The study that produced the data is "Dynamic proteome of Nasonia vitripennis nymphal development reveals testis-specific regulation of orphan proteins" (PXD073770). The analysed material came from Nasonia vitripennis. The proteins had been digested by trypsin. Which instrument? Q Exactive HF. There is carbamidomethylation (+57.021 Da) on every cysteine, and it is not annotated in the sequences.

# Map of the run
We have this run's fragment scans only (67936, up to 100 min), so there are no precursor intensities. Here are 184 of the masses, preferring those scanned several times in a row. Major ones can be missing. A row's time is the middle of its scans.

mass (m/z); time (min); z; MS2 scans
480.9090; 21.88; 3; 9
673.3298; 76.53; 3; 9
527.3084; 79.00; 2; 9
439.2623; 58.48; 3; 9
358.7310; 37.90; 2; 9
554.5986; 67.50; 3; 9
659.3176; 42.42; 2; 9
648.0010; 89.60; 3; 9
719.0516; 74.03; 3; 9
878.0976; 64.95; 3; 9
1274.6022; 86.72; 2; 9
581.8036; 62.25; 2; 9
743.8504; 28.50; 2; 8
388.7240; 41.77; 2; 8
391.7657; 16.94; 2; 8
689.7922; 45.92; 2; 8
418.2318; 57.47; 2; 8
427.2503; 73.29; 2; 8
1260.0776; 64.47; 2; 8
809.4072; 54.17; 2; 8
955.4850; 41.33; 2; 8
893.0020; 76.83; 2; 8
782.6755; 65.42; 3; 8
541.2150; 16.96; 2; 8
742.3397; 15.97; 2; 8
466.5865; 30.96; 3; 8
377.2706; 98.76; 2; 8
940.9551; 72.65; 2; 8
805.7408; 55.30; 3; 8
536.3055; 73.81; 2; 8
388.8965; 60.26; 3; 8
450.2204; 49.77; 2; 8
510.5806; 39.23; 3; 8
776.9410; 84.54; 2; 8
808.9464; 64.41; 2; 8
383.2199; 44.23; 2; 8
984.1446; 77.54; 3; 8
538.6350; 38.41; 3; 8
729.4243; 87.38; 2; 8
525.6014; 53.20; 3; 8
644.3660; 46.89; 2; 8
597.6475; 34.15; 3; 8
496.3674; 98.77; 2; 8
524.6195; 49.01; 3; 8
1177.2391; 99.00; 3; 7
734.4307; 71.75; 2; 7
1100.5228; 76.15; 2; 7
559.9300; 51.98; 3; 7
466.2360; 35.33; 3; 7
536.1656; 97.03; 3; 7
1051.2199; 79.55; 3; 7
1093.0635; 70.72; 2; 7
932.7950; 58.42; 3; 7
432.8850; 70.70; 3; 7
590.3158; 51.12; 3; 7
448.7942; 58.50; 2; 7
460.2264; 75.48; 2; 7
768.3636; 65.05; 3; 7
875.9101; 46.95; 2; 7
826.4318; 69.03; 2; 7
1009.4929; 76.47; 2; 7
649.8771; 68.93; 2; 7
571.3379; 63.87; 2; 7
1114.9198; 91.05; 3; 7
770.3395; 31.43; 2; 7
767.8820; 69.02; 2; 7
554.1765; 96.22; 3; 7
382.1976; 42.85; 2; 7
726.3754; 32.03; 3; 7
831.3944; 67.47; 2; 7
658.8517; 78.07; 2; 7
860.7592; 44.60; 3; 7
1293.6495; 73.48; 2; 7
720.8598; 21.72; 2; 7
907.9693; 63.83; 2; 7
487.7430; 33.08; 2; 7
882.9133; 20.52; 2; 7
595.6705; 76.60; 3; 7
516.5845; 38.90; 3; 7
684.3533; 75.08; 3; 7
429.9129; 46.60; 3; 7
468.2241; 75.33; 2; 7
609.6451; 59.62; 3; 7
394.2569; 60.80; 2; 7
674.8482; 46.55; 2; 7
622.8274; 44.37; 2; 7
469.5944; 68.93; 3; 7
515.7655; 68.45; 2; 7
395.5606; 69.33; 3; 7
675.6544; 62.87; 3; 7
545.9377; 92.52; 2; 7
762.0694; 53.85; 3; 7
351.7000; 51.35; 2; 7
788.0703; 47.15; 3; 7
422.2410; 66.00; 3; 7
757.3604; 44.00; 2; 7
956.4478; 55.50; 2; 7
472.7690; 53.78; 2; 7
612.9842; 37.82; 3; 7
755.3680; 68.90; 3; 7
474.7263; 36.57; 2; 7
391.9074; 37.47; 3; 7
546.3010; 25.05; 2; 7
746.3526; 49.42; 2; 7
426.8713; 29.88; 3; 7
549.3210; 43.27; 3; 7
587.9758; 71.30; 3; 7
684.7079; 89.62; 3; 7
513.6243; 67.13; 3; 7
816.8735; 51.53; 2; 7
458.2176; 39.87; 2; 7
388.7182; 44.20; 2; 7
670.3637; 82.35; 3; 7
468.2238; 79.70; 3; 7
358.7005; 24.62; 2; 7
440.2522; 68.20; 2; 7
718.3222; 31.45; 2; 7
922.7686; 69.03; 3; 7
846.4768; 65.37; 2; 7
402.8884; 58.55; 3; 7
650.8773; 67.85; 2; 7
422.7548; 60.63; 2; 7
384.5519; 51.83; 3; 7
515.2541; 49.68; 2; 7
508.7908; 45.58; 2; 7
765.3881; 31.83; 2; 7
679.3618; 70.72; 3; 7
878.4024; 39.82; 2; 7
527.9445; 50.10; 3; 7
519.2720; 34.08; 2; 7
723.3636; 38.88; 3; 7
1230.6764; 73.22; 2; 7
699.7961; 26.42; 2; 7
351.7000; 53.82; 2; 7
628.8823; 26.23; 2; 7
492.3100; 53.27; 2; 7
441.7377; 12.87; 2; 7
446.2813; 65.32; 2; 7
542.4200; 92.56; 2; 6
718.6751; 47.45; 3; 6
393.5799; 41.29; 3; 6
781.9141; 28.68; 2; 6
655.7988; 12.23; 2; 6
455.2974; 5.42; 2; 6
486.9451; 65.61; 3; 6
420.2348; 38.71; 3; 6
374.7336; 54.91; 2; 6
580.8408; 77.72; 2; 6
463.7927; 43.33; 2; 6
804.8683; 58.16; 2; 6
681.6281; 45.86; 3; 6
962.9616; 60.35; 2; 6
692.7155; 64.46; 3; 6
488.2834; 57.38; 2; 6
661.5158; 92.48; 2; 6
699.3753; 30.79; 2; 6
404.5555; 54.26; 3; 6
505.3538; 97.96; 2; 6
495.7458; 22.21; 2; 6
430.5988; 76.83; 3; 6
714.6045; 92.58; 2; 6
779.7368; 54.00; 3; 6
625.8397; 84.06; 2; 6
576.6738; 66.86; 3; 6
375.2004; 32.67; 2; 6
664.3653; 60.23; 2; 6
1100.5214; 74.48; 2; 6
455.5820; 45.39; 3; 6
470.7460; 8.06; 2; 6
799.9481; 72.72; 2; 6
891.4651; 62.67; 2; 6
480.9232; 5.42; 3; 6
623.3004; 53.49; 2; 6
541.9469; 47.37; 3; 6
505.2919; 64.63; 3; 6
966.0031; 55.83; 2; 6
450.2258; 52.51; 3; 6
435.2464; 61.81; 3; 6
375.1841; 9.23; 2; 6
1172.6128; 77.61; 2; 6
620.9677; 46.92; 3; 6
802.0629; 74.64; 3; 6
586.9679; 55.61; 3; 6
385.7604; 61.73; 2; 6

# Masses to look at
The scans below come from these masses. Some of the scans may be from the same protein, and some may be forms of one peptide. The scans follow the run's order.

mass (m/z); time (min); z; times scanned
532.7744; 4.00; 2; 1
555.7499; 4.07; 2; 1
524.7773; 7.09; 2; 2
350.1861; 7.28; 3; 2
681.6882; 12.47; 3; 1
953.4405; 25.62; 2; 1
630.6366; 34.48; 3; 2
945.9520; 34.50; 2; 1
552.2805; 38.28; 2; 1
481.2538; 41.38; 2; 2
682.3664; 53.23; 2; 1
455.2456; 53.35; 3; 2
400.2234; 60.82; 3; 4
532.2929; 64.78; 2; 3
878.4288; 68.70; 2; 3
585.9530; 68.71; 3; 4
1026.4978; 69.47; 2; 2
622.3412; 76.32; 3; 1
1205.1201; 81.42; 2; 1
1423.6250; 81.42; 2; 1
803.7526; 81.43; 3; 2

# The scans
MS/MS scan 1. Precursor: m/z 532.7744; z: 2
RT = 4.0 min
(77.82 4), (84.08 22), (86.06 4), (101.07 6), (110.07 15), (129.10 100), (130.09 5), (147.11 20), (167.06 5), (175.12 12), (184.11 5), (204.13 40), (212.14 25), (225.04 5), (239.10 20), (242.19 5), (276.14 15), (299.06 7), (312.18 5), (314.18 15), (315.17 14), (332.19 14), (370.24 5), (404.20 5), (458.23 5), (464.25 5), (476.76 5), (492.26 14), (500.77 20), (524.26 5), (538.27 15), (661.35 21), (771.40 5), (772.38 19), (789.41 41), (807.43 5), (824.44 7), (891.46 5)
Annotated peaks:
- 147.11: y1 +K
- 204.13: y2 +G
- 332.19: y3 +Q
- 661.35: y6 +ETV
- 789.41: y7 +Q
- 276.14: b2 +M(ox)K
- 404.20: b3 +Q
- 129.10: y1-H2O
- 130.09: y1-NH3
- 314.18: y3-H2O
- 315.17: y3-NH3
- 771.40: y7-H2O
- 772.38: y7-NH3
- 212.14: b2-CH4SO
- 500.77: prec-CH4SO^2
- 524.26: prec-NH3^2
- 84.08: imm. K-NH3
- 101.07: imm. Q
Best match: M(ox)KQETVQGK (confidence 0.99)

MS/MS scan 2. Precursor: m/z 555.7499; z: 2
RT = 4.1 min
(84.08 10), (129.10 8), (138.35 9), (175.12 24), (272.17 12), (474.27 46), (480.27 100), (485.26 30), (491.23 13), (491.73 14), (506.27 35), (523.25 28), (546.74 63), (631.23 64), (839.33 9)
Annotated peaks:
- 175.12: y1 +R
- 272.17: y2 +P
- 480.27: y4 +HA
- 491.23: y8^2
- 631.23: b5
- 839.33: b7 +HA
- 546.74: prec-H2O^2
- 491.73: y8^2 iso1
Best match: ERDDDHAPR (confidence 0.98)

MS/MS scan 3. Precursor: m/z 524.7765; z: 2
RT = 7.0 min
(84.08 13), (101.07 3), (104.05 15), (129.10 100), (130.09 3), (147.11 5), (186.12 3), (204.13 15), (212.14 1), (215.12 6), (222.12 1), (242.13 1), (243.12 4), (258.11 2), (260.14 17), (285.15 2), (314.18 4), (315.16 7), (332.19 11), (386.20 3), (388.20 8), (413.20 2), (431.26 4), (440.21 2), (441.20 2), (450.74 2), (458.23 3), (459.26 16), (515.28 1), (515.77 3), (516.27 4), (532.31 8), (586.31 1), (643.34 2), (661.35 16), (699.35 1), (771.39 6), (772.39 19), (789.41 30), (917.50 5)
Compared with scan 1, this peptide measures about 16.00 Da lighter. Recurring here: scan 1's y1, y2, y3, y6 and y7. Moved by the same mass: scan 1's b2 to 260.14, b3 to 388.20.
Annotated peaks:
- 147.11: y1 +K
- 204.13: y2 +G
- 332.19: y3 +Q
- 431.26: y4 +V
- 532.31: y5 +T
- 661.35: y6 +E
- 789.41: y7 +Q
- 917.50: y8 +K
- 459.26: y8^2
- 260.14: b2 +MK
- 388.20: b3 +Q
- 129.10: y1-H2O
- 130.09: y1-NH3
- 186.12: y2-H2O
- 314.18: y3-H2O
- 315.16: y3-NH3
- 515.28: y5-NH3
- 643.34: y6-H2O
- 771.39: y7-H2O
- 772.39: y7-NH3
- 386.20: y7-H2O^2
- 450.74: y8-NH3^2
- 242.13: b2-H2O
- 243.12: b2-NH3
- 699.35: b6-H2O
- 515.77: prec-H2O^2
- 516.27: prec-NH3^2
- 258.11: internal QE
- 285.15: internal VQG
- 458.23: internal QETV
- 84.08: imm. K-NH3
- 101.07: imm. Q
- 104.05: imm. M
Best match: MKQETVQGK (confidence 0.99)

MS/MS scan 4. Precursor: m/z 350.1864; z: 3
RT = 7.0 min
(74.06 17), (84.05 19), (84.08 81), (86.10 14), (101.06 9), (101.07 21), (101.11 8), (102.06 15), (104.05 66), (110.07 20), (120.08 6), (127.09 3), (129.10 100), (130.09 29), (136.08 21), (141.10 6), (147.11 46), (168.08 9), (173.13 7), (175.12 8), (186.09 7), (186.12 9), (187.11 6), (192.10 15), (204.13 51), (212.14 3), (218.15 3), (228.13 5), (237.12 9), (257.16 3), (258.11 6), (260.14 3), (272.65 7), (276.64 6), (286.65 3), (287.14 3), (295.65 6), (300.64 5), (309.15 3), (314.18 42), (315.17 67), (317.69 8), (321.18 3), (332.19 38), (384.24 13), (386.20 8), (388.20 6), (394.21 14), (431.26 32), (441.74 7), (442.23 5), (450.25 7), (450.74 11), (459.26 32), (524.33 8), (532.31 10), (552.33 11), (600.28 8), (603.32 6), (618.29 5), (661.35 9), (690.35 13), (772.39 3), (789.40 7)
Same neutral mass as scan 3, in a different charge state and at about the same time. Recurring here: scan 3's y1, y2, y3, y4, y5, y6, y7 and y8^2.
Annotated peaks:
- 147.11: y1 +K
- 74.06: y1^2
- 204.13: y2 +G
- 332.19: y3 +Q
- 431.26: y4 +V
- 532.31: y5 +T
- 661.35: y6 +E
- 789.40: y7 +Q
- 459.26: y8^2 +K
- 260.14: b2 +MK
- 388.20: b3 +Q
- 618.29: b5 +ET
- 129.10: y1-H2O
- 130.09: y1-NH3
- 186.12: y2-H2O
- 187.11: y2-NH3
- 314.18: y3-H2O
- 315.17: y3-NH3
- 772.39: y7-NH3
- 386.20: y7-H2O^2
- 450.25: y8-H2O^2
- 450.74: y8-NH3^2
- 600.28: b5-H2O
- 300.64: b5-H2O^2
- 186.09: internal QG
- 228.13: internal VQ
- 257.16: internal KQ
- 258.11: internal QE
- 84.05: imm. E-H2O
- 84.08: imm. K-NH3
- 101.07: imm. Q
- 101.11: imm. K
- 102.06: imm. E
- 104.05: imm. M
Best match: MKQETVQGK (confidence 0.99)

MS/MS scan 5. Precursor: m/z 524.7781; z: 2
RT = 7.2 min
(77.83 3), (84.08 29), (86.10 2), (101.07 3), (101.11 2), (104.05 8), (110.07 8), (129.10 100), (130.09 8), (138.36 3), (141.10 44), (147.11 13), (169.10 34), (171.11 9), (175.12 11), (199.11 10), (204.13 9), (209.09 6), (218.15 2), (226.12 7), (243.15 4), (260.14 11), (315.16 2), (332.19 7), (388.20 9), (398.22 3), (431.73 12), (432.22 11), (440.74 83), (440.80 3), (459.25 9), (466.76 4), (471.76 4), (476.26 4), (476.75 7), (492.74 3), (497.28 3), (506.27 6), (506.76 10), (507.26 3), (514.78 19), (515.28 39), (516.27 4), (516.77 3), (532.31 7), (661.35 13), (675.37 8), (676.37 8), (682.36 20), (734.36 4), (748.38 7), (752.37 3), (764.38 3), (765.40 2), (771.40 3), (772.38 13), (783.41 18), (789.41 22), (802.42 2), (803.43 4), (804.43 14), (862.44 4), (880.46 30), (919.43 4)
Same precursor as scan 3 and at about the same time. Shared peaks include that scan's b3, y1, y2, y3, y5, y6, y7 and y8^2.
Annotated peaks:
- 147.11: y1 +K
- 204.13: y2 +G
- 332.19: y3 +Q
- 532.31: y5 +TV
- 661.35: y6 +E
- 789.41: y7 +Q
- 459.25: y8^2 +K
- 260.14: b2 +MK
- 388.20: b3 +Q
- 129.10: y1-H2O
- 130.09: y1-NH3
- 315.16: y3-NH3
- 515.28: y5-NH3
- 771.40: y7-H2O
- 772.38: y7-NH3
- 516.27: prec-NH3^2
- 84.08: imm. K-NH3
- 101.07: imm. Q
- 101.11: imm. K
- 104.05: imm. M
Best match: MKQETVQGK (confidence 0.99)

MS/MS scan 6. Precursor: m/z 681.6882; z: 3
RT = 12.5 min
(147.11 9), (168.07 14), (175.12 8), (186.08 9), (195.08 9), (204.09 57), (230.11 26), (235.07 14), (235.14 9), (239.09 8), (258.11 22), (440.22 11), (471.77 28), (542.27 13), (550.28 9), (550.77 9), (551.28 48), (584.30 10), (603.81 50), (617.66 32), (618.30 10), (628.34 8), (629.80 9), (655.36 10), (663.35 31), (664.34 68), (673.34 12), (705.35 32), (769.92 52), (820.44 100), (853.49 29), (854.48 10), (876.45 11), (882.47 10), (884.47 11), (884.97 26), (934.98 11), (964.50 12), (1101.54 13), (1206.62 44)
Annotated peaks:
- 175.12: y1 +R
- 628.34: y5
- 853.49: y7 +PK
- 655.36: y11^2
- 769.92: y13^2 +TQ
- 820.44: y14^2 +T
- 884.47: y15^2 +Q
- 934.98: b17^2
- 258.11: b3-H2O
Best match: SSTQTTQAQEKPKEVPQR (confidence 0.90)

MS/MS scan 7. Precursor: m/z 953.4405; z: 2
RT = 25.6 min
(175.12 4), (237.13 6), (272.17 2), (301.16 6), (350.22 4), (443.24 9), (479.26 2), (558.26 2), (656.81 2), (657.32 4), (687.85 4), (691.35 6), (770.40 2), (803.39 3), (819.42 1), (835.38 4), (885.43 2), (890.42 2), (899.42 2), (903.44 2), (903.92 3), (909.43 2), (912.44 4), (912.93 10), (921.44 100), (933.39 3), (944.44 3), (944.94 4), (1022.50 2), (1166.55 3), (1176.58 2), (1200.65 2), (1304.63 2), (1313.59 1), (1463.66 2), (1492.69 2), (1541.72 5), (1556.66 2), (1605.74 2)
Annotated peaks:
- 175.12: y1 +R
- 272.17: y2 +P
- 443.24: y4 +GN
- 558.26: y5 +D
- 657.32: y6 +V
- 770.40: y7 +I
- 885.43: y8 +D
- 1022.50: y9 +H
- 1166.55: y11 +GS
- 1313.59: y12 +M(ox)
- 1556.66: y14 +EN
- 835.38: y15^2 +L
- 903.92: y16^2 +H
- 237.13: b2 +VH
- 350.22: b3 +L
- 479.26: b4 +E
- 1463.66: b13
- 803.39: y15-CH4SO^2
- 921.44: prec-CH4SO^2
- 944.44: prec-H2O^2
- 944.94: prec-NH3^2
Best match: VHLENM(ox)GSHDIVDGNPR (confidence 0.90)

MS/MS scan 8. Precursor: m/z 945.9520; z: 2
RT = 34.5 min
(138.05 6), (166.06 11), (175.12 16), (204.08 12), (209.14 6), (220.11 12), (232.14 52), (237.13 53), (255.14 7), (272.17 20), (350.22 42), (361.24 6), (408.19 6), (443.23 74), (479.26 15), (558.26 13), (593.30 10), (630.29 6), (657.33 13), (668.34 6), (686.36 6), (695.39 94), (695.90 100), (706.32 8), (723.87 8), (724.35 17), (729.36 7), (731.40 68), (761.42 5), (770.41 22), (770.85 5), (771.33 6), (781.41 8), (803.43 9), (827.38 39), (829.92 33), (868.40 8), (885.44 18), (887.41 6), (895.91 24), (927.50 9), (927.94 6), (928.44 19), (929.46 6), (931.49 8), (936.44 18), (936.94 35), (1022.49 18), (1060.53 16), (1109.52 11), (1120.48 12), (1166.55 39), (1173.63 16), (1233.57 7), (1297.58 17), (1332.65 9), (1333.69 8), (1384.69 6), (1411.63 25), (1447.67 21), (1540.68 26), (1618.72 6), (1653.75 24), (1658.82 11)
Annotated peaks:
- 175.12: y1 +R
- 272.17: y2 +P
- 443.23: y4 +GN
- 558.26: y5 +D
- 657.33: y6 +V
- 770.41: y7 +I
- 885.44: y8 +D
- 1022.49: y9 +H
- 1109.52: y10 +S
- 1166.55: y11 +G
- 1297.58: y12 +M
- 1411.63: y13 +N
- 706.32: y13^2
- 1540.68: y14 +E
- 770.85: y14^2
- 1653.75: y15 +L
- 827.38: y15^2
- 895.91: y16^2 +H
- 237.13: b2 +VH
- 350.22: b3 +L
- 479.26: b4 +E
- 593.30: b5 +N
- 724.35: b6 +M
- 868.40: b8 +GS
- 1120.48: b10 +HD
- 1233.57: b11 +I
- 1332.65: b12 +V
- 1447.67: b13 +D
- 1618.72: b15 +GN
- 255.14: y2-NH3
- 209.14: a2
- 936.44: prec-H2O^2
- 936.94: prec-NH3^2
Best match: VHLENMGSHDIVDGNPR via the M+1 peak (confidence 0.99)

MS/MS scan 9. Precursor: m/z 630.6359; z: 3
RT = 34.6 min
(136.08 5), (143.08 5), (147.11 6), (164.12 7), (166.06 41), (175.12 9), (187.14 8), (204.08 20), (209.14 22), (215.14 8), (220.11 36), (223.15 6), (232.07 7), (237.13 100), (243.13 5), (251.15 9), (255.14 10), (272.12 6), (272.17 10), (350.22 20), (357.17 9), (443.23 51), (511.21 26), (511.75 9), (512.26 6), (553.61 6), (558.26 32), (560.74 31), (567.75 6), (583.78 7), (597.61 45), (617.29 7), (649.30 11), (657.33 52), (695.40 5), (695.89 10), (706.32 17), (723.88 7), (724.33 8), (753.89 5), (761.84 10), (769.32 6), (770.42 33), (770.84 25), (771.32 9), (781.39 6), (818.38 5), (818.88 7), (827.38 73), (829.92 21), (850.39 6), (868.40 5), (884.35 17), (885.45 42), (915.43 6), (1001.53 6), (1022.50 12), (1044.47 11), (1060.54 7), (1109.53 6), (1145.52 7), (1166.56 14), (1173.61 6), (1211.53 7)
Compared with scan 7, the neutral mass is about 15.98 Da lighter. The peaks in common include scan 7's y2, y4, y5, y6, y7, y8, y9 and y11. Moved by the same mass, divided by the ion's charge: scan 7's y15^2 to 827.38.
Annotated peaks:
- 175.12: y1 +R
- 272.17: y2 +P
- 443.23: y4 +GN
- 558.26: y5 +D
- 657.33: y6 +V
- 770.42: y7 +I
- 885.45: y8 +D
- 1022.50: y9 +H
- 511.75: y9^2
- 1109.53: y10 +S
- 1166.56: y11 +G
- 583.78: y11^2
- 649.30: y12^2 +M
- 706.32: y13^2 +N
- 770.84: y14^2 +E
- 827.38: y15^2 +L
- 597.61: y16^3 +H
- 237.13: b2 +VH
- 350.22: b3 +L
- 868.40: b8
- 560.74: b10^2 +HD
- 617.29: b11^2 +I
- 255.14: y2-NH3
- 761.84: y14-H2O^2
- 818.38: y15-H2O^2
- 818.88: y15-NH3^2
- 850.39: b8-H2O
- 209.14: a2
- 215.14: internal LE-CO
- 223.15: internal HL-CO
- 243.13: internal LE
- 251.15: internal HL
- 272.12: internal VDG
- 357.17: internal LEN
Best match: VHLENMGSHDIVDGNPR (confidence 0.99)

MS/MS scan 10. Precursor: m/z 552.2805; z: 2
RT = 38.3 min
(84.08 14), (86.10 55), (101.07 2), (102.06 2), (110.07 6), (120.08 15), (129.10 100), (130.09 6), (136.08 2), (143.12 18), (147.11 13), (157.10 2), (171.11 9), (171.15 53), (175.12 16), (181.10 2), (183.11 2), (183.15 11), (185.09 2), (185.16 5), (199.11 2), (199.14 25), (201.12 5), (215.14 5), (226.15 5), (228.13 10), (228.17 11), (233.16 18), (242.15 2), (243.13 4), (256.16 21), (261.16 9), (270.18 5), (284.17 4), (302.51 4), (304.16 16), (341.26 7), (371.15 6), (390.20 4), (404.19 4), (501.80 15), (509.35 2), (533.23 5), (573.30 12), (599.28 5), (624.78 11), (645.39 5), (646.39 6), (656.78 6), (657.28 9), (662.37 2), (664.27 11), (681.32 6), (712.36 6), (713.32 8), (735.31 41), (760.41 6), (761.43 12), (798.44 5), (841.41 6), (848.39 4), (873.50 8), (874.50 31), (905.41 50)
Annotated peaks:
- 175.12: y1 +R
- 404.19: y3 +ND
- 533.23: y4 +E
- 664.27: y5 +M
- 735.31: y6 +A
- 848.39: y7 +I
- 905.41: y8 +G
- 199.14: b2 +VV
- 256.16: b3 +G
- 171.15: a2
- 228.17: a3
- 242.15: internal GIA
- 270.18: internal VGI
- 86.10: imm. L/I
- 102.06: imm. E
Best match: VVGIAMENDR (confidence 0.99)

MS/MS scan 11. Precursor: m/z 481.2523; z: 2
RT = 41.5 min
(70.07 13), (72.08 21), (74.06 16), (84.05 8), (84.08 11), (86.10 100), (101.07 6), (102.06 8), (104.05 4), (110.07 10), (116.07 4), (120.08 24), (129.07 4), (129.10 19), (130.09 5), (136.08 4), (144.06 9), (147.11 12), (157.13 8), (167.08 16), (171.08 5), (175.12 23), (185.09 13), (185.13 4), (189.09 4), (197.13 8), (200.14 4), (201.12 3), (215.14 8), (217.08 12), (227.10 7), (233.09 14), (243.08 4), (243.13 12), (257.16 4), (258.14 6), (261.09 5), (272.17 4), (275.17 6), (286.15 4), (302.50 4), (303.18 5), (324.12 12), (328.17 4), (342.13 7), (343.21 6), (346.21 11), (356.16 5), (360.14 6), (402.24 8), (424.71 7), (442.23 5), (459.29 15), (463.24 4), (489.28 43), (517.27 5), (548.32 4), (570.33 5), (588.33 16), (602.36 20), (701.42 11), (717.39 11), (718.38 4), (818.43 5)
Annotated peaks:
- 175.12: y1 +R
- 303.18: y2 +Q
- 402.24: y3 +V
- 489.28: y4 +S
- 602.36: y5 +I
- 717.39: y6 +D
- 818.43: y7 +T
- 144.06: b1 +(ac)-T
- 360.14: b3 +TD
- 286.15: y2-NH3
- 227.10: b2-H2O
- 342.13: b3-H2O
- 116.07: a1
- 189.09: internal TD-CO
- 201.12: internal IS
- 217.08: internal TD
- 72.08: imm. V
- 74.06: imm. T
- 84.05: imm. Q-NH3
- 86.10: imm. L/I
- 101.07: imm. Q
Best match: (ac)-TTDISVQR (confidence 0.99)
Likely also present: EMLELAQK/2 at m/z 481.25, with y1 147.11, b2 261.09, y2 275.17, y3 346.21, y4 459.29, y5 588.33, y6 701.42

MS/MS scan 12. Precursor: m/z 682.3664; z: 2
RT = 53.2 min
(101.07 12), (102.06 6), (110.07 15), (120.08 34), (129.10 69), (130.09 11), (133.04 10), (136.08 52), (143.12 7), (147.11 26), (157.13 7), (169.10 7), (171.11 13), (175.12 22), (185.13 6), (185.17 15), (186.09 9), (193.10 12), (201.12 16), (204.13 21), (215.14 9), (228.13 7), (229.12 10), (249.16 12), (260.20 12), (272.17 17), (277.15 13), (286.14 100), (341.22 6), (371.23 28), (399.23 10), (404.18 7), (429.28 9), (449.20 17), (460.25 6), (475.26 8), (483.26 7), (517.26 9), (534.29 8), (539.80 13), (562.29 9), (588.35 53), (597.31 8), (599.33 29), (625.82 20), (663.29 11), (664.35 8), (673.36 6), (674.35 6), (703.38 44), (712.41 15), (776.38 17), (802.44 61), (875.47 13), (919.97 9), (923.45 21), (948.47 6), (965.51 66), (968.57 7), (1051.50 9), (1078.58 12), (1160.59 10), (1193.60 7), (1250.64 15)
Annotated peaks:
- 147.11: y1 +K
- 204.13: y2 +G
- 475.26: y4 +RD
- 588.35: y5 +L
- 703.38: y6 +D
- 802.44: y7 +V
- 965.51: y8 +Y
- 483.26: y8^2
- 1078.58: y9 +L
- 539.80: y9^2
- 1193.60: y10 +D
- 597.31: y10^2
- 1250.64: y11 +G
- 625.82: y11^2
- 171.11: b2 +IG
- 286.14: b3 +D
- 399.23: b4 +L
- 562.29: b5 +Y
- 776.38: b7 +VD
- 1160.59: b10 +LRD
- 129.10: y1-H2O
- 130.09: y1-NH3
- 948.47: y8-NH3
- 143.12: a2
- 371.23: a4
- 534.29: a5
- 673.36: prec-H2O^2
- 201.12: internal DL-CO
- 229.12: internal DL
- 249.16: internal LY-CO
- 277.15: internal LY
- 449.20: internal GDLY
- 136.08: imm. Y
Best match: IGDLYVDLRDGK (confidence 0.99)

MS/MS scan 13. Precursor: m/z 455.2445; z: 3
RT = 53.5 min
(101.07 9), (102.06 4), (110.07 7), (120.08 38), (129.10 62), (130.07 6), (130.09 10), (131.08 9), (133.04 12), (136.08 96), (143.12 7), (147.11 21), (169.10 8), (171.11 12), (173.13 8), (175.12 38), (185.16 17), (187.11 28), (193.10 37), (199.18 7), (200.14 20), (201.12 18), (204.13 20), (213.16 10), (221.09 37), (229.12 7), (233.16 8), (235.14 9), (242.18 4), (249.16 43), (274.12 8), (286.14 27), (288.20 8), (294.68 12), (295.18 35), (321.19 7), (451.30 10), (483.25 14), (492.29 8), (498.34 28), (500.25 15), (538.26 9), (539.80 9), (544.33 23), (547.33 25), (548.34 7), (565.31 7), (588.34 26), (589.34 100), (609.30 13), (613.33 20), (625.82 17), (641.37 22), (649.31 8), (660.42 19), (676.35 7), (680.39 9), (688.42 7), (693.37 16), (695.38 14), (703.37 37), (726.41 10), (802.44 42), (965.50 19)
Same neutral mass as scan 12, in a different charge state and at about the same time. Recurring here: scan 12's y2, y5, y6, y7, y8, y8^2, y9^2 and y11^2.
Annotated peaks:
- 147.11: y1 +K
- 204.13: y2 +G
- 588.34: y5 +LRD
- 294.68: y5^2
- 703.37: y6 +D
- 802.44: y7 +V
- 965.50: y8 +Y
- 483.25: y8^2
- 539.80: y9^2 +L
- 625.82: y11^2 +GD
- 171.11: b2 +IG
- 286.14: b3 +D
- 129.10: y1-H2O
- 130.09: y1-NH3
- 187.11: y2-NH3
- 143.12: a2
- 500.25: internal DLRD
- 136.08: imm. Y
Best match: IGDLYVDLRDGK (confidence 0.99)

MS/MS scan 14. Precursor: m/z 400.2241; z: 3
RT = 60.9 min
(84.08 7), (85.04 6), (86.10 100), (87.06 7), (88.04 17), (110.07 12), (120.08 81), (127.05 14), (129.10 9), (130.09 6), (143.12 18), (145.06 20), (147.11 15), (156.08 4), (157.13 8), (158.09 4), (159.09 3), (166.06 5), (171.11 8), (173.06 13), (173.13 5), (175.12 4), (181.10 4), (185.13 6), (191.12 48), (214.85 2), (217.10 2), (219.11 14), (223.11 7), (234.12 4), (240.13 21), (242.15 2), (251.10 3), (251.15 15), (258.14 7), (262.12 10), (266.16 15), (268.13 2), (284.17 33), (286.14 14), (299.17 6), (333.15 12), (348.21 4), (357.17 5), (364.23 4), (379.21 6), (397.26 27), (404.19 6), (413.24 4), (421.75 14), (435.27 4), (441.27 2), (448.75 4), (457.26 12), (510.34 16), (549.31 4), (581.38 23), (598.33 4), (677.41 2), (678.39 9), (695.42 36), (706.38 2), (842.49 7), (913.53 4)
Annotated peaks:
- 147.11: y1 +K
- 284.17: y2 +H
- 397.26: y3 +I
- 510.34: y4 +I
- 581.38: y5 +A
- 695.42: y6 +N
- 348.21: y6^2
- 842.49: y7 +F
- 421.75: y7^2
- 913.53: y8 +A
- 457.26: y8^2
- 173.06: b2 +DG
- 286.14: b3 +L
- 357.17: b4 +A
- 129.10: y1-H2O
- 130.09: y1-NH3
- 266.16: y2-H2O
- 678.39: y6-NH3
- 413.24: y7-NH3^2
- 448.75: y8-NH3^2
- 268.13: b3-H2O
- 88.04: a1
- 145.06: a2
- 258.14: a3
- 143.12: internal GL-CO
- 157.13: internal LA-CO
- 171.11: internal GL
- 185.13: internal LA
- 191.12: internal AF-CO
- 219.11: internal AF
- 234.12: internal FN-CO
- 242.15: internal GLA
- 251.15: internal IH
- 262.12: internal FN
- 299.17: internal NAI
- 333.15: internal AFN
- 364.23: internal IIH
- 435.27: internal AIIH
- 84.08: imm. K-NH3
- 86.10: imm. L/I
- 87.06: imm. N
- 110.07: imm. H
- 120.08: imm. F
Best match: DGLAFNAIIHK (confidence 0.99)

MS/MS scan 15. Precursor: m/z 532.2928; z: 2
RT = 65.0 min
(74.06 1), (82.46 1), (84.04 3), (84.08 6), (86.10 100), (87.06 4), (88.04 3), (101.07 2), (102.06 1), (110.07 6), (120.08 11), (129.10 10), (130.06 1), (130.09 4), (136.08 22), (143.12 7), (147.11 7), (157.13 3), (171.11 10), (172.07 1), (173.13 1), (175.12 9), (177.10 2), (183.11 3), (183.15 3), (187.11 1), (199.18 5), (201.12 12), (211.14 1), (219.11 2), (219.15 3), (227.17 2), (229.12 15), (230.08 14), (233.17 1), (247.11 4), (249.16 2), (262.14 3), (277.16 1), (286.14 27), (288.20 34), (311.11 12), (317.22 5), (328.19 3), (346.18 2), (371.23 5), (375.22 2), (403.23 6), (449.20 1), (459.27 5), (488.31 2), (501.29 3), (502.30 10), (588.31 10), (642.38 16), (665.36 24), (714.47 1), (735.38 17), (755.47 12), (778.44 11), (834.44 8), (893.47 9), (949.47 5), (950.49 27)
Against scan 13, this peptide measures about 300.14 Da lighter. Shared peaks include scan 13's b2 and b3. Moved by the same mass: scan 13's y5 to 288.20 (y2 here), y6 to 403.23 (y3 here), y7 to 502.30 (y4 here), y8 to 665.36 (y5 here).
Annotated peaks:
- 175.12: y1 +R
- 288.20: y2 +L
- 403.23: y3 +D
- 502.30: y4 +V
- 665.36: y5 +Y
- 778.44: y6 +L
- 893.47: y7 +D
- 950.49: y8 +G
- 171.11: b2 +IG
- 286.14: b3 +D
- 143.12: a2
- 201.12: internal DL-CO
- 229.12: internal DL
- 249.16: internal LY-CO
- 277.16: internal LY
- 328.19: internal VDL
- 449.20: internal GDLY
- 86.10: imm. L/I
- 88.04: imm. D
- 136.08: imm. Y
Best match: IGDLYVDLR (confidence 0.99)

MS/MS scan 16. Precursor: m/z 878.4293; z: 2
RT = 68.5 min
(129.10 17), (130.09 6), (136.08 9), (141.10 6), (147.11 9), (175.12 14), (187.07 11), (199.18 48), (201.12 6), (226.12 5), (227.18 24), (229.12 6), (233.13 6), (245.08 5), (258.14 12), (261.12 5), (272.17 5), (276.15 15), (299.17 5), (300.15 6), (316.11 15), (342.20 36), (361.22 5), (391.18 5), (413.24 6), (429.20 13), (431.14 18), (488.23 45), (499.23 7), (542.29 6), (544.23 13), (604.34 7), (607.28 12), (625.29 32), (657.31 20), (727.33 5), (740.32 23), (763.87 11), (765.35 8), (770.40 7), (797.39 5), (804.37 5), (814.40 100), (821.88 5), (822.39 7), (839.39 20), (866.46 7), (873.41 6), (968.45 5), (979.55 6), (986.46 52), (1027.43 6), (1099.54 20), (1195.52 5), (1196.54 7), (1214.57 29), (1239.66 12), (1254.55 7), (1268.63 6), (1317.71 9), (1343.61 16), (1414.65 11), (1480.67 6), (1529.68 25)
Annotated peaks:
- 147.11: y1 +K
- 276.15: y2 +E
- 391.18: y3 +D
- 488.23: y4 +P
- 625.29: y5 +H
- 740.32: y6 +D
- 839.39: y7 +V
- 986.46: y8 +F
- 1099.54: y9 +I
- 1214.57: y10 +D
- 1343.61: y11 +E
- 1414.65: y12 +A
- 1529.68: y13 +D
- 765.35: y13^2
- 821.88: y14^2 +L
- 227.18: b2 +LL
- 342.20: b3 +D
- 413.24: b4 +A
- 542.29: b5 +E
- 657.31: b6 +D
- 770.40: b7 +I
- 129.10: y1-H2O
- 130.09: y1-NH3
- 258.14: y2-H2O
- 607.28: y5-H2O
- 968.45: y8-H2O
- 199.18: a2
- 187.07: internal DA
- 201.12: internal LD-CO
- 229.12: internal LD
- 245.08: internal ED
- 300.15: internal LDA
- 316.11: internal DAE
- 429.20: internal LDAE
- 431.14: internal DAED
- 499.23: internal FVDH
- 822.39: y14^2 iso1
Best match: LLDAEDIFVDHPDEK (confidence 0.99)

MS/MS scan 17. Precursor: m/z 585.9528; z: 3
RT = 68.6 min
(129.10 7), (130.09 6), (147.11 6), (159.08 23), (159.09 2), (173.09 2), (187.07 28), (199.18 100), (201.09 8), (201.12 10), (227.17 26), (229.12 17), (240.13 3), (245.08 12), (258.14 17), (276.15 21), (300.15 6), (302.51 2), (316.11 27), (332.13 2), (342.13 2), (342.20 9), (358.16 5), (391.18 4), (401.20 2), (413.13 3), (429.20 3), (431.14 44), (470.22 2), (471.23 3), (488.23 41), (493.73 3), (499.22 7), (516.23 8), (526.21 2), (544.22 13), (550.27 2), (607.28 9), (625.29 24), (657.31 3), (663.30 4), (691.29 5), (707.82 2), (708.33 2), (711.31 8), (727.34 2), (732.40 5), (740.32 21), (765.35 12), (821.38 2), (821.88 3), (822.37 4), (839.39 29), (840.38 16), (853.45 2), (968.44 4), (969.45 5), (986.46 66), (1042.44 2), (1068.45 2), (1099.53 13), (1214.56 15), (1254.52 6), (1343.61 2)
The same neutral mass as scan 16, at another charge and at about the same time. Shared peaks include that scan's y6, y7, y8, y9, y10, y11, y13^2 and y14^2.
Annotated peaks:
- 147.11: y1 +K
- 276.15: y2 +E
- 391.18: y3 +D
- 488.23: y4 +P
- 625.29: y5 +H
- 740.32: y6 +D
- 839.39: y7 +V
- 986.46: y8 +F
- 493.73: y8^2
- 1099.53: y9 +I
- 550.27: y9^2
- 1214.56: y10 +D
- 1343.61: y11 +E
- 707.82: y12^2 +A
- 765.35: y13^2 +D
- 821.88: y14^2 +L
- 227.17: b2 +LL
- 342.20: b3 +D
- 657.31: b6 +AED
- 129.10: y1-H2O
- 130.09: y1-NH3
- 258.14: y2-H2O
- 470.22: y4-H2O
- 607.28: y5-H2O
- 821.38: y7-H2O
- 968.44: y8-H2O
- 663.30: y11-H2O^2
- 199.18: a2
- 159.08: internal DA-CO
- 173.09: internal AE-CO
- 187.07: internal DA
- 201.09: internal AE
- 201.12: internal LD-CO
- 229.12: internal LD
- 245.08: internal ED
- 300.15: internal LDA
- 316.11: internal DAE
- 342.13: internal PDE
- 358.16: internal EDI
- 429.20: internal LDAE
- 431.14: internal DAED
- 708.33: y12^2 iso1
- 969.45: y8-H2O iso1
Best match: LLDAEDIFVDHPDEK (confidence 0.99)

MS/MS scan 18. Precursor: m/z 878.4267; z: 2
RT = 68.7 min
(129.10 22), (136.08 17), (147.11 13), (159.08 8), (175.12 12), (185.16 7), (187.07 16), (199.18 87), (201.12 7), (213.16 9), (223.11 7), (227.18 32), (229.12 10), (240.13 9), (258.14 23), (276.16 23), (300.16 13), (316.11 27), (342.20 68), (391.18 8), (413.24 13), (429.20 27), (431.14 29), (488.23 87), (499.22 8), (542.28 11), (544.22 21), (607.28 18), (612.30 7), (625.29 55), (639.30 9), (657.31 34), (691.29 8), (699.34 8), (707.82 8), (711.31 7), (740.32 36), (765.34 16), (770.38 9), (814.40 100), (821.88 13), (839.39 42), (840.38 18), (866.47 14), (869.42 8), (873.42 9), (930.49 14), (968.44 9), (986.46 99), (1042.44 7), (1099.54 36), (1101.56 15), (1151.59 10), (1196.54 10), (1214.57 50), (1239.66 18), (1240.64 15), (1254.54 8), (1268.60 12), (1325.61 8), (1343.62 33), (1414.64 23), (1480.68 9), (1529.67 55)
Same neutral mass as scan 17, at another charge and at about the same time. The peaks in common include that scan's y7, y8, y9, y10, y11, y12^2, y13^2 and y14^2.
Annotated peaks:
- 147.11: y1 +K
- 276.16: y2 +E
- 391.18: y3 +D
- 488.23: y4 +P
- 625.29: y5 +H
- 740.32: y6 +D
- 839.39: y7 +V
- 986.46: y8 +F
- 1099.54: y9 +I
- 1214.57: y10 +D
- 1343.62: y11 +E
- 1414.64: y12 +A
- 707.82: y12^2
- 1529.67: y13 +D
- 765.34: y13^2
- 821.88: y14^2 +L
- 227.18: b2 +LL
- 342.20: b3 +D
- 413.24: b4 +A
- 542.28: b5 +E
- 657.31: b6 +D
- 770.38: b7 +I
- 1268.60: b11
- 1480.68: b13 +PD
- 129.10: y1-H2O
- 258.14: y2-H2O
- 607.28: y5-H2O
- 968.44: y8-H2O
- 1325.61: y11-H2O
- 639.30: b6-H2O
- 199.18: a2
- 869.42: prec-H2O^2
- 159.08: internal DA-CO
- 187.07: internal DA
- 201.12: internal LD-CO
- 229.12: internal LD
- 300.16: internal LDA
- 316.11: internal DAE
- 429.20: internal LDAE
- 431.14: internal DAED
Best match: LLDAEDIFVDHPDEK (confidence 0.99)

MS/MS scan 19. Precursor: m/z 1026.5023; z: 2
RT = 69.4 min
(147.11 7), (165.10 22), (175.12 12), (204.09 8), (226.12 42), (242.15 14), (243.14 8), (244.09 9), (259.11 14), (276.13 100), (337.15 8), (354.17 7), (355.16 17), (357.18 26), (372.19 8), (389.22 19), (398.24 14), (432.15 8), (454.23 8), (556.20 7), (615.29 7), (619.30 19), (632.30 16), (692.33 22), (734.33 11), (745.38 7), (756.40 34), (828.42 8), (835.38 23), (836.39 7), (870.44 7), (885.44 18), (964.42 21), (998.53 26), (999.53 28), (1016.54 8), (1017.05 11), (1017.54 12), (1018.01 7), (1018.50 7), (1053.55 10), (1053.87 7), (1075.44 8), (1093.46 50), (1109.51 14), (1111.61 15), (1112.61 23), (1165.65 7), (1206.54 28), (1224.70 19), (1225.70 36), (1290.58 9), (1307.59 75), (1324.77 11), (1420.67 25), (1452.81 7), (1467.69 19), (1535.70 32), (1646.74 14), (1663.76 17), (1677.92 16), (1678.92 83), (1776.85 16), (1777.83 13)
Annotated peaks:
- 147.11: y1 +K
- 619.30: y5
- 734.33: y6 +D
- 835.38: y7 +T
- 964.42: y8 +E
- 1093.46: y9 +E
- 1206.54: y10 +I
- 1307.59: y11 +T
- 1420.67: y12 +I
- 1535.70: y13 +D
- 1663.76: y14 +Q
- 1776.85: y15 +I
- 276.13: b2 +FQ
- 389.22: b3 +I
- 632.30: b5 +QD
- 745.38: b6 +I
- 1075.44: y9-H2O
- 1646.74: y14-NH3
- 259.11: b2-NH3
- 372.19: b3-NH3
- 828.42: b7-H2O
- 242.15: internal QI
- 244.09: internal QD
- 357.18: internal IQD
Best match: FQIQDITIEETDNQETK (confidence 0.90)

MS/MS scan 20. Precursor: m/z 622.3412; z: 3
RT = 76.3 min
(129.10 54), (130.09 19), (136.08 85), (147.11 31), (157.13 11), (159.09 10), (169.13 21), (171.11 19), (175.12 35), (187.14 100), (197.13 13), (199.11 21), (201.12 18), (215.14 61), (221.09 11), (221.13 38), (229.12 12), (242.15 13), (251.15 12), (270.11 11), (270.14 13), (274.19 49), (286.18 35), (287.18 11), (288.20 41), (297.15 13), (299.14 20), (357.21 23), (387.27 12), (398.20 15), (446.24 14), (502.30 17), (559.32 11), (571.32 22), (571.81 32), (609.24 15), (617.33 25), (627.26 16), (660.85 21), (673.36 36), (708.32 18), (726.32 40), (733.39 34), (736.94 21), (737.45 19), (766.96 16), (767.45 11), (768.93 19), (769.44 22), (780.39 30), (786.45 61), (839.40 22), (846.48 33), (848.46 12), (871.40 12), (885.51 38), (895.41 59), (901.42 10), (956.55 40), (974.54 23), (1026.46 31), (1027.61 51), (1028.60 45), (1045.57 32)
Annotated peaks: none made
Best match: not identified
A peptide near this m/z would explain some peaks: TLAAVLNLGDVR/2 at m/z 621.36, with y1 175.12, b2 215.14, y2 274.19, b3 286.18, b4 357.21, y4 446.24, y5 559.32, y6 673.36, y7 786.45, y8 885.51

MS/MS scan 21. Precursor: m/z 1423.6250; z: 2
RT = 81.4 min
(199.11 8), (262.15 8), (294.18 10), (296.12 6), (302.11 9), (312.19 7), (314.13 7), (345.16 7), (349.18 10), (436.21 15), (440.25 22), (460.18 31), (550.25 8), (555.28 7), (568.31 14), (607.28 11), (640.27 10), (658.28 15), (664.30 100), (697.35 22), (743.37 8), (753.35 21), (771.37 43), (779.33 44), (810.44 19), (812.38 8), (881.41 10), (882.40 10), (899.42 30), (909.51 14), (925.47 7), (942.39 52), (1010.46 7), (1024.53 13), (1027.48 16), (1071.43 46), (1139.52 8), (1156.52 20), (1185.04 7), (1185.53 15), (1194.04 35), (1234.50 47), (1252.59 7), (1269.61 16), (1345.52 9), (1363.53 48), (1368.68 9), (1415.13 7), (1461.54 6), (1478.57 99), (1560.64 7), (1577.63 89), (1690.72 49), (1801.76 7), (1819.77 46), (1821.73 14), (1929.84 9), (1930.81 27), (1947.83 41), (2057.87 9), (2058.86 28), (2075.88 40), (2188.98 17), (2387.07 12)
Annotated peaks:
- 262.15: y2 +SR
- 349.18: y3 +S
- 436.21: y4 +S
- 550.25: y5 +N
- 607.28: y6 +G
- 664.30: y7 +G
- 779.33: y8 +D
- 942.39: y9 +Y
- 1071.43: y10 +E
- 1234.50: y11 +Y
- 1363.53: y12 +E
- 1478.57: y13 +D
- 1577.63: y14 +V
- 1690.72: y15 +I
- 1819.77: y16 +E
- 1947.83: y17 +Q
- 2075.88: y18 +Q
- 2387.07: y21 +PTL
- 1194.04: y21^2
- 345.16: b3 +TGW
- 460.18: b4 +D
- 658.28: b6 +PT
- 771.37: b7 +L
- 899.42: b8 +Q
- 1027.48: b9 +Q
- 1156.52: b10 +E
- 1269.61: b11 +I
- 1368.68: b12 +V
- 1345.52: y12-H2O
- 1461.54: y13-NH3
- 1801.76: y16-H2O
- 1930.81: y17-NH3
- 2057.87: y18-H2O
- 2058.86: y18-NH3
- 1185.53: y21-NH3^2
- 640.27: b6-H2O
- 753.35: b7-H2O
- 881.41: b8-H2O
- 882.40: b8-NH3
- 1010.46: b9-NH3
- 1252.59: b11-NH3
- 743.37: a7
- 199.11: internal PT
- 294.18: internal PTL-H2O
- 296.12: internal DPT-H2O
- 302.11: internal WD
- 312.19: internal PTL
- 314.13: internal DPT
- 440.25: internal PTLQ
- 568.31: internal PTLQQ
- 697.35: internal PTLQQE
Best match: TGWDPTLQQEIVDEYEYDGGNSSSR (confidence 0.99)

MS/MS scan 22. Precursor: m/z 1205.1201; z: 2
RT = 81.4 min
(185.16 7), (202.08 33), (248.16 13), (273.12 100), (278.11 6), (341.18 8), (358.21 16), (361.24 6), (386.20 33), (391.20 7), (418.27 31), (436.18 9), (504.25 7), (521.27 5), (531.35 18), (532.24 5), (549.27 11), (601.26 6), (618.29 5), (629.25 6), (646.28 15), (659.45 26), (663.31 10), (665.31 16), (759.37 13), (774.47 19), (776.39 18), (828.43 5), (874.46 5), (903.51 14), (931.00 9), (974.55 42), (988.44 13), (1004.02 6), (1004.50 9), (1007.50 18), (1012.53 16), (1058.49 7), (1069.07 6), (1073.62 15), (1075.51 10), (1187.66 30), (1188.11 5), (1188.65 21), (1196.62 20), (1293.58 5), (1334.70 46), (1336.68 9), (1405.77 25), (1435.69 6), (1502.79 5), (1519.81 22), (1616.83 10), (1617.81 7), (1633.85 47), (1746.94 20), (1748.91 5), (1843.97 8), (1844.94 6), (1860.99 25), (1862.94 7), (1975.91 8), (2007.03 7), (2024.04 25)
Annotated peaks:
- 248.16: y2 +TK
- 361.24: y3 +L
- 418.27: y4 +G
- 531.35: y5 +L
- 659.45: y6 +K
- 774.47: y7 +D
- 903.51: y8 +E
- 974.55: y9 +A
- 1073.62: y10 +V
- 1187.66: y11 +N
- 1405.77: y13 +AF
- 1519.81: y14 +N
- 1633.85: y15 +N
- 1746.94: y16 +L
- 1860.99: y17 +N
- 931.00: y17^2
- 2024.04: y18 +Y
- 1012.53: y18^2
- 1069.07: y19^2 +I
- 202.08: b2 +SN
- 273.12: b3 +A
- 386.20: b4 +I
- 549.27: b5 +Y
- 663.31: b6 +N
- 776.39: b7 +L
- 1075.51: b10 +NNA
- 1435.69: b13 +FNV
- 1502.79: y14-NH3
- 1616.83: y15-NH3
- 1843.97: y17-NH3
- 2007.03: y18-NH3
- 1004.02: y18-NH3^2
- 532.24: b5-NH3
- 646.28: b6-NH3
- 759.37: b7-NH3
- 1058.49: b10-NH3
- 358.21: a4
- 521.27: a5
- 1196.62: prec-NH3^2
- 278.11: internal YN
Best match: SNAIYNLNNAFNVAEDKLGLTK (confidence 0.99)

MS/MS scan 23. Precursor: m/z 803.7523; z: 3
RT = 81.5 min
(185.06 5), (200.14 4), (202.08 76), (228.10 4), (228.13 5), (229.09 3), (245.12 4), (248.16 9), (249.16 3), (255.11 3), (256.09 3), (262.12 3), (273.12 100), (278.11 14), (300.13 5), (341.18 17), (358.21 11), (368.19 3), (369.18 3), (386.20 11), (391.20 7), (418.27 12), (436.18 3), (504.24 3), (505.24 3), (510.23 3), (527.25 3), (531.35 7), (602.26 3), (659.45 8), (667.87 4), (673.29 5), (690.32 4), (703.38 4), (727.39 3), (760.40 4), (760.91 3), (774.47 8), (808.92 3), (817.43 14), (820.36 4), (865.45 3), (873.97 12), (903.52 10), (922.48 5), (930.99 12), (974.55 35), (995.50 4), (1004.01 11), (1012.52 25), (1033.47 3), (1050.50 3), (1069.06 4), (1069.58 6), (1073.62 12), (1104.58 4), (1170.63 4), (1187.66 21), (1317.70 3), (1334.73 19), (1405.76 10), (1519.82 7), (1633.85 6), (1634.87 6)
Same neutral mass as scan 22, at another charge and at about the same time. Recurring here: scan 22's y10, y11, y13, y14, y15, y17^2, y18^2 and y19^2.
Annotated peaks:
- 248.16: y2 +TK
- 418.27: y4 +GL
- 531.35: y5 +L
- 659.45: y6 +K
- 774.47: y7 +D
- 903.52: y8 +E
- 974.55: y9 +A
- 1073.62: y10 +V
- 1187.66: y11 +N
- 1334.73: y12 +F
- 667.87: y12^2
- 1405.76: y13 +A
- 703.38: y13^2
- 1519.82: y14 +N
- 1633.85: y15 +N
- 817.43: y15^2
- 873.97: y16^2 +L
- 930.99: y17^2 +N
- 1012.52: y18^2 +Y
- 1069.06: y19^2 +I
- 1104.58: y20^2 +A
- 202.08: b2 +SN
- 273.12: b3 +A
- 386.20: b4 +I
- 1170.63: y11-NH3
- 1317.70: y12-NH3
- 808.92: y15-NH3^2
- 865.45: y16-NH3^2
- 922.48: y17-NH3^2
- 1004.01: y18-NH3^2
- 185.06: b2-NH3
- 255.11: b3-H2O
- 256.09: b3-NH3
- 368.19: b4-H2O
- 369.18: b4-NH3
- 245.12: a3
- 358.21: a4
- 200.14: internal NL-CO
- 228.13: internal NL
- 229.09: internal NN
- 262.12: internal FN
- 278.11: internal YN
- 300.13: internal NNA
- 391.20: internal IYN
- 505.24: internal YNLN
- 1634.87: y15 iso1
Best match: SNAIYNLNNAFNVAEDKLGLTK (confidence 0.99)

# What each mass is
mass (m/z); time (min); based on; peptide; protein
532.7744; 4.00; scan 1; M(ox)KQETVQGK; Spectrin beta chain (A0A7M7QK87)
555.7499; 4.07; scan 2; ERDDDHAPR; a variant or close relative of Spectrin beta chain (A0A7M7QK87)
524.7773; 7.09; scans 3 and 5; MKQETVQGK; Spectrin beta chain (A0A7M7QK87)
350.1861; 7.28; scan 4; MKQETVQGK; Spectrin beta chain (A0A7M7QK87)
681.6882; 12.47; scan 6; SSTQTTQAQEKPKEVPQR; a variant or close relative of Spectrin beta chain (A0A7M7QK87)
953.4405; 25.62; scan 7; VHLENM(ox)GSHDIVDGNPR; Spectrin beta chain (A0A7M7QK87)
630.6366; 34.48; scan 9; VHLENMGSHDIVDGNPR; Spectrin beta chain (A0A7M7QK87)
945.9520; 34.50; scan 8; VHLENMGSHDIVDGNPR via the M+1 peak; Spectrin beta chain (A0A7M7QK87)
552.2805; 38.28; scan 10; VVGIAMENDR; Spectrin beta chain (A0A7M7QK87)
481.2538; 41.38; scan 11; (ac)-TTDISVQR; Spectrin beta chain (A0A7M7QK87)
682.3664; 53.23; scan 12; IGDLYVDLRDGK; Spectrin beta chain (A0A7M7QK87)
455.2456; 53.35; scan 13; IGDLYVDLRDGK; Spectrin beta chain (A0A7M7QK87)
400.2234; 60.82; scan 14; DGLAFNAIIHK; Spectrin beta chain (A0A7M7QK87)
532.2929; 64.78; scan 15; IGDLYVDLR; Spectrin beta chain (A0A7M7QK87)
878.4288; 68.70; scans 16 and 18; LLDAEDIFVDHPDEK; Spectrin beta chain (A0A7M7QK87)
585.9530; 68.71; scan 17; LLDAEDIFVDHPDEK; Spectrin beta chain (A0A7M7QK87)
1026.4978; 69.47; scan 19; FQIQDITIEETDNQETK; Spectrin beta chain (A0A7M7QK87)
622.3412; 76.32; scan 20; unknown; -
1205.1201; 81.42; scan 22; SNAIYNLNNAFNVAEDKLGLTK; Spectrin beta chain (A0A7M7QK87)
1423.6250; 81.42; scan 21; TGWDPTLQQEIVDEYEYDGGNSSSR; Spectrin beta chain (A0A7M7QK87)
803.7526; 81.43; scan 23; SNAIYNLNNAFNVAEDKLGLTK; Spectrin beta chain (A0A7M7QK87)

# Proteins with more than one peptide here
- Scans 1, 2, 3, 4, 5, 6, 7, 8, 9, 10, 11, 12, 13, 14, 15, 16, 17, 18, 19, 21, 22 and 23: 13 peptides of Spectrin beta chain (A0A7M7QK87) or of its close relatives.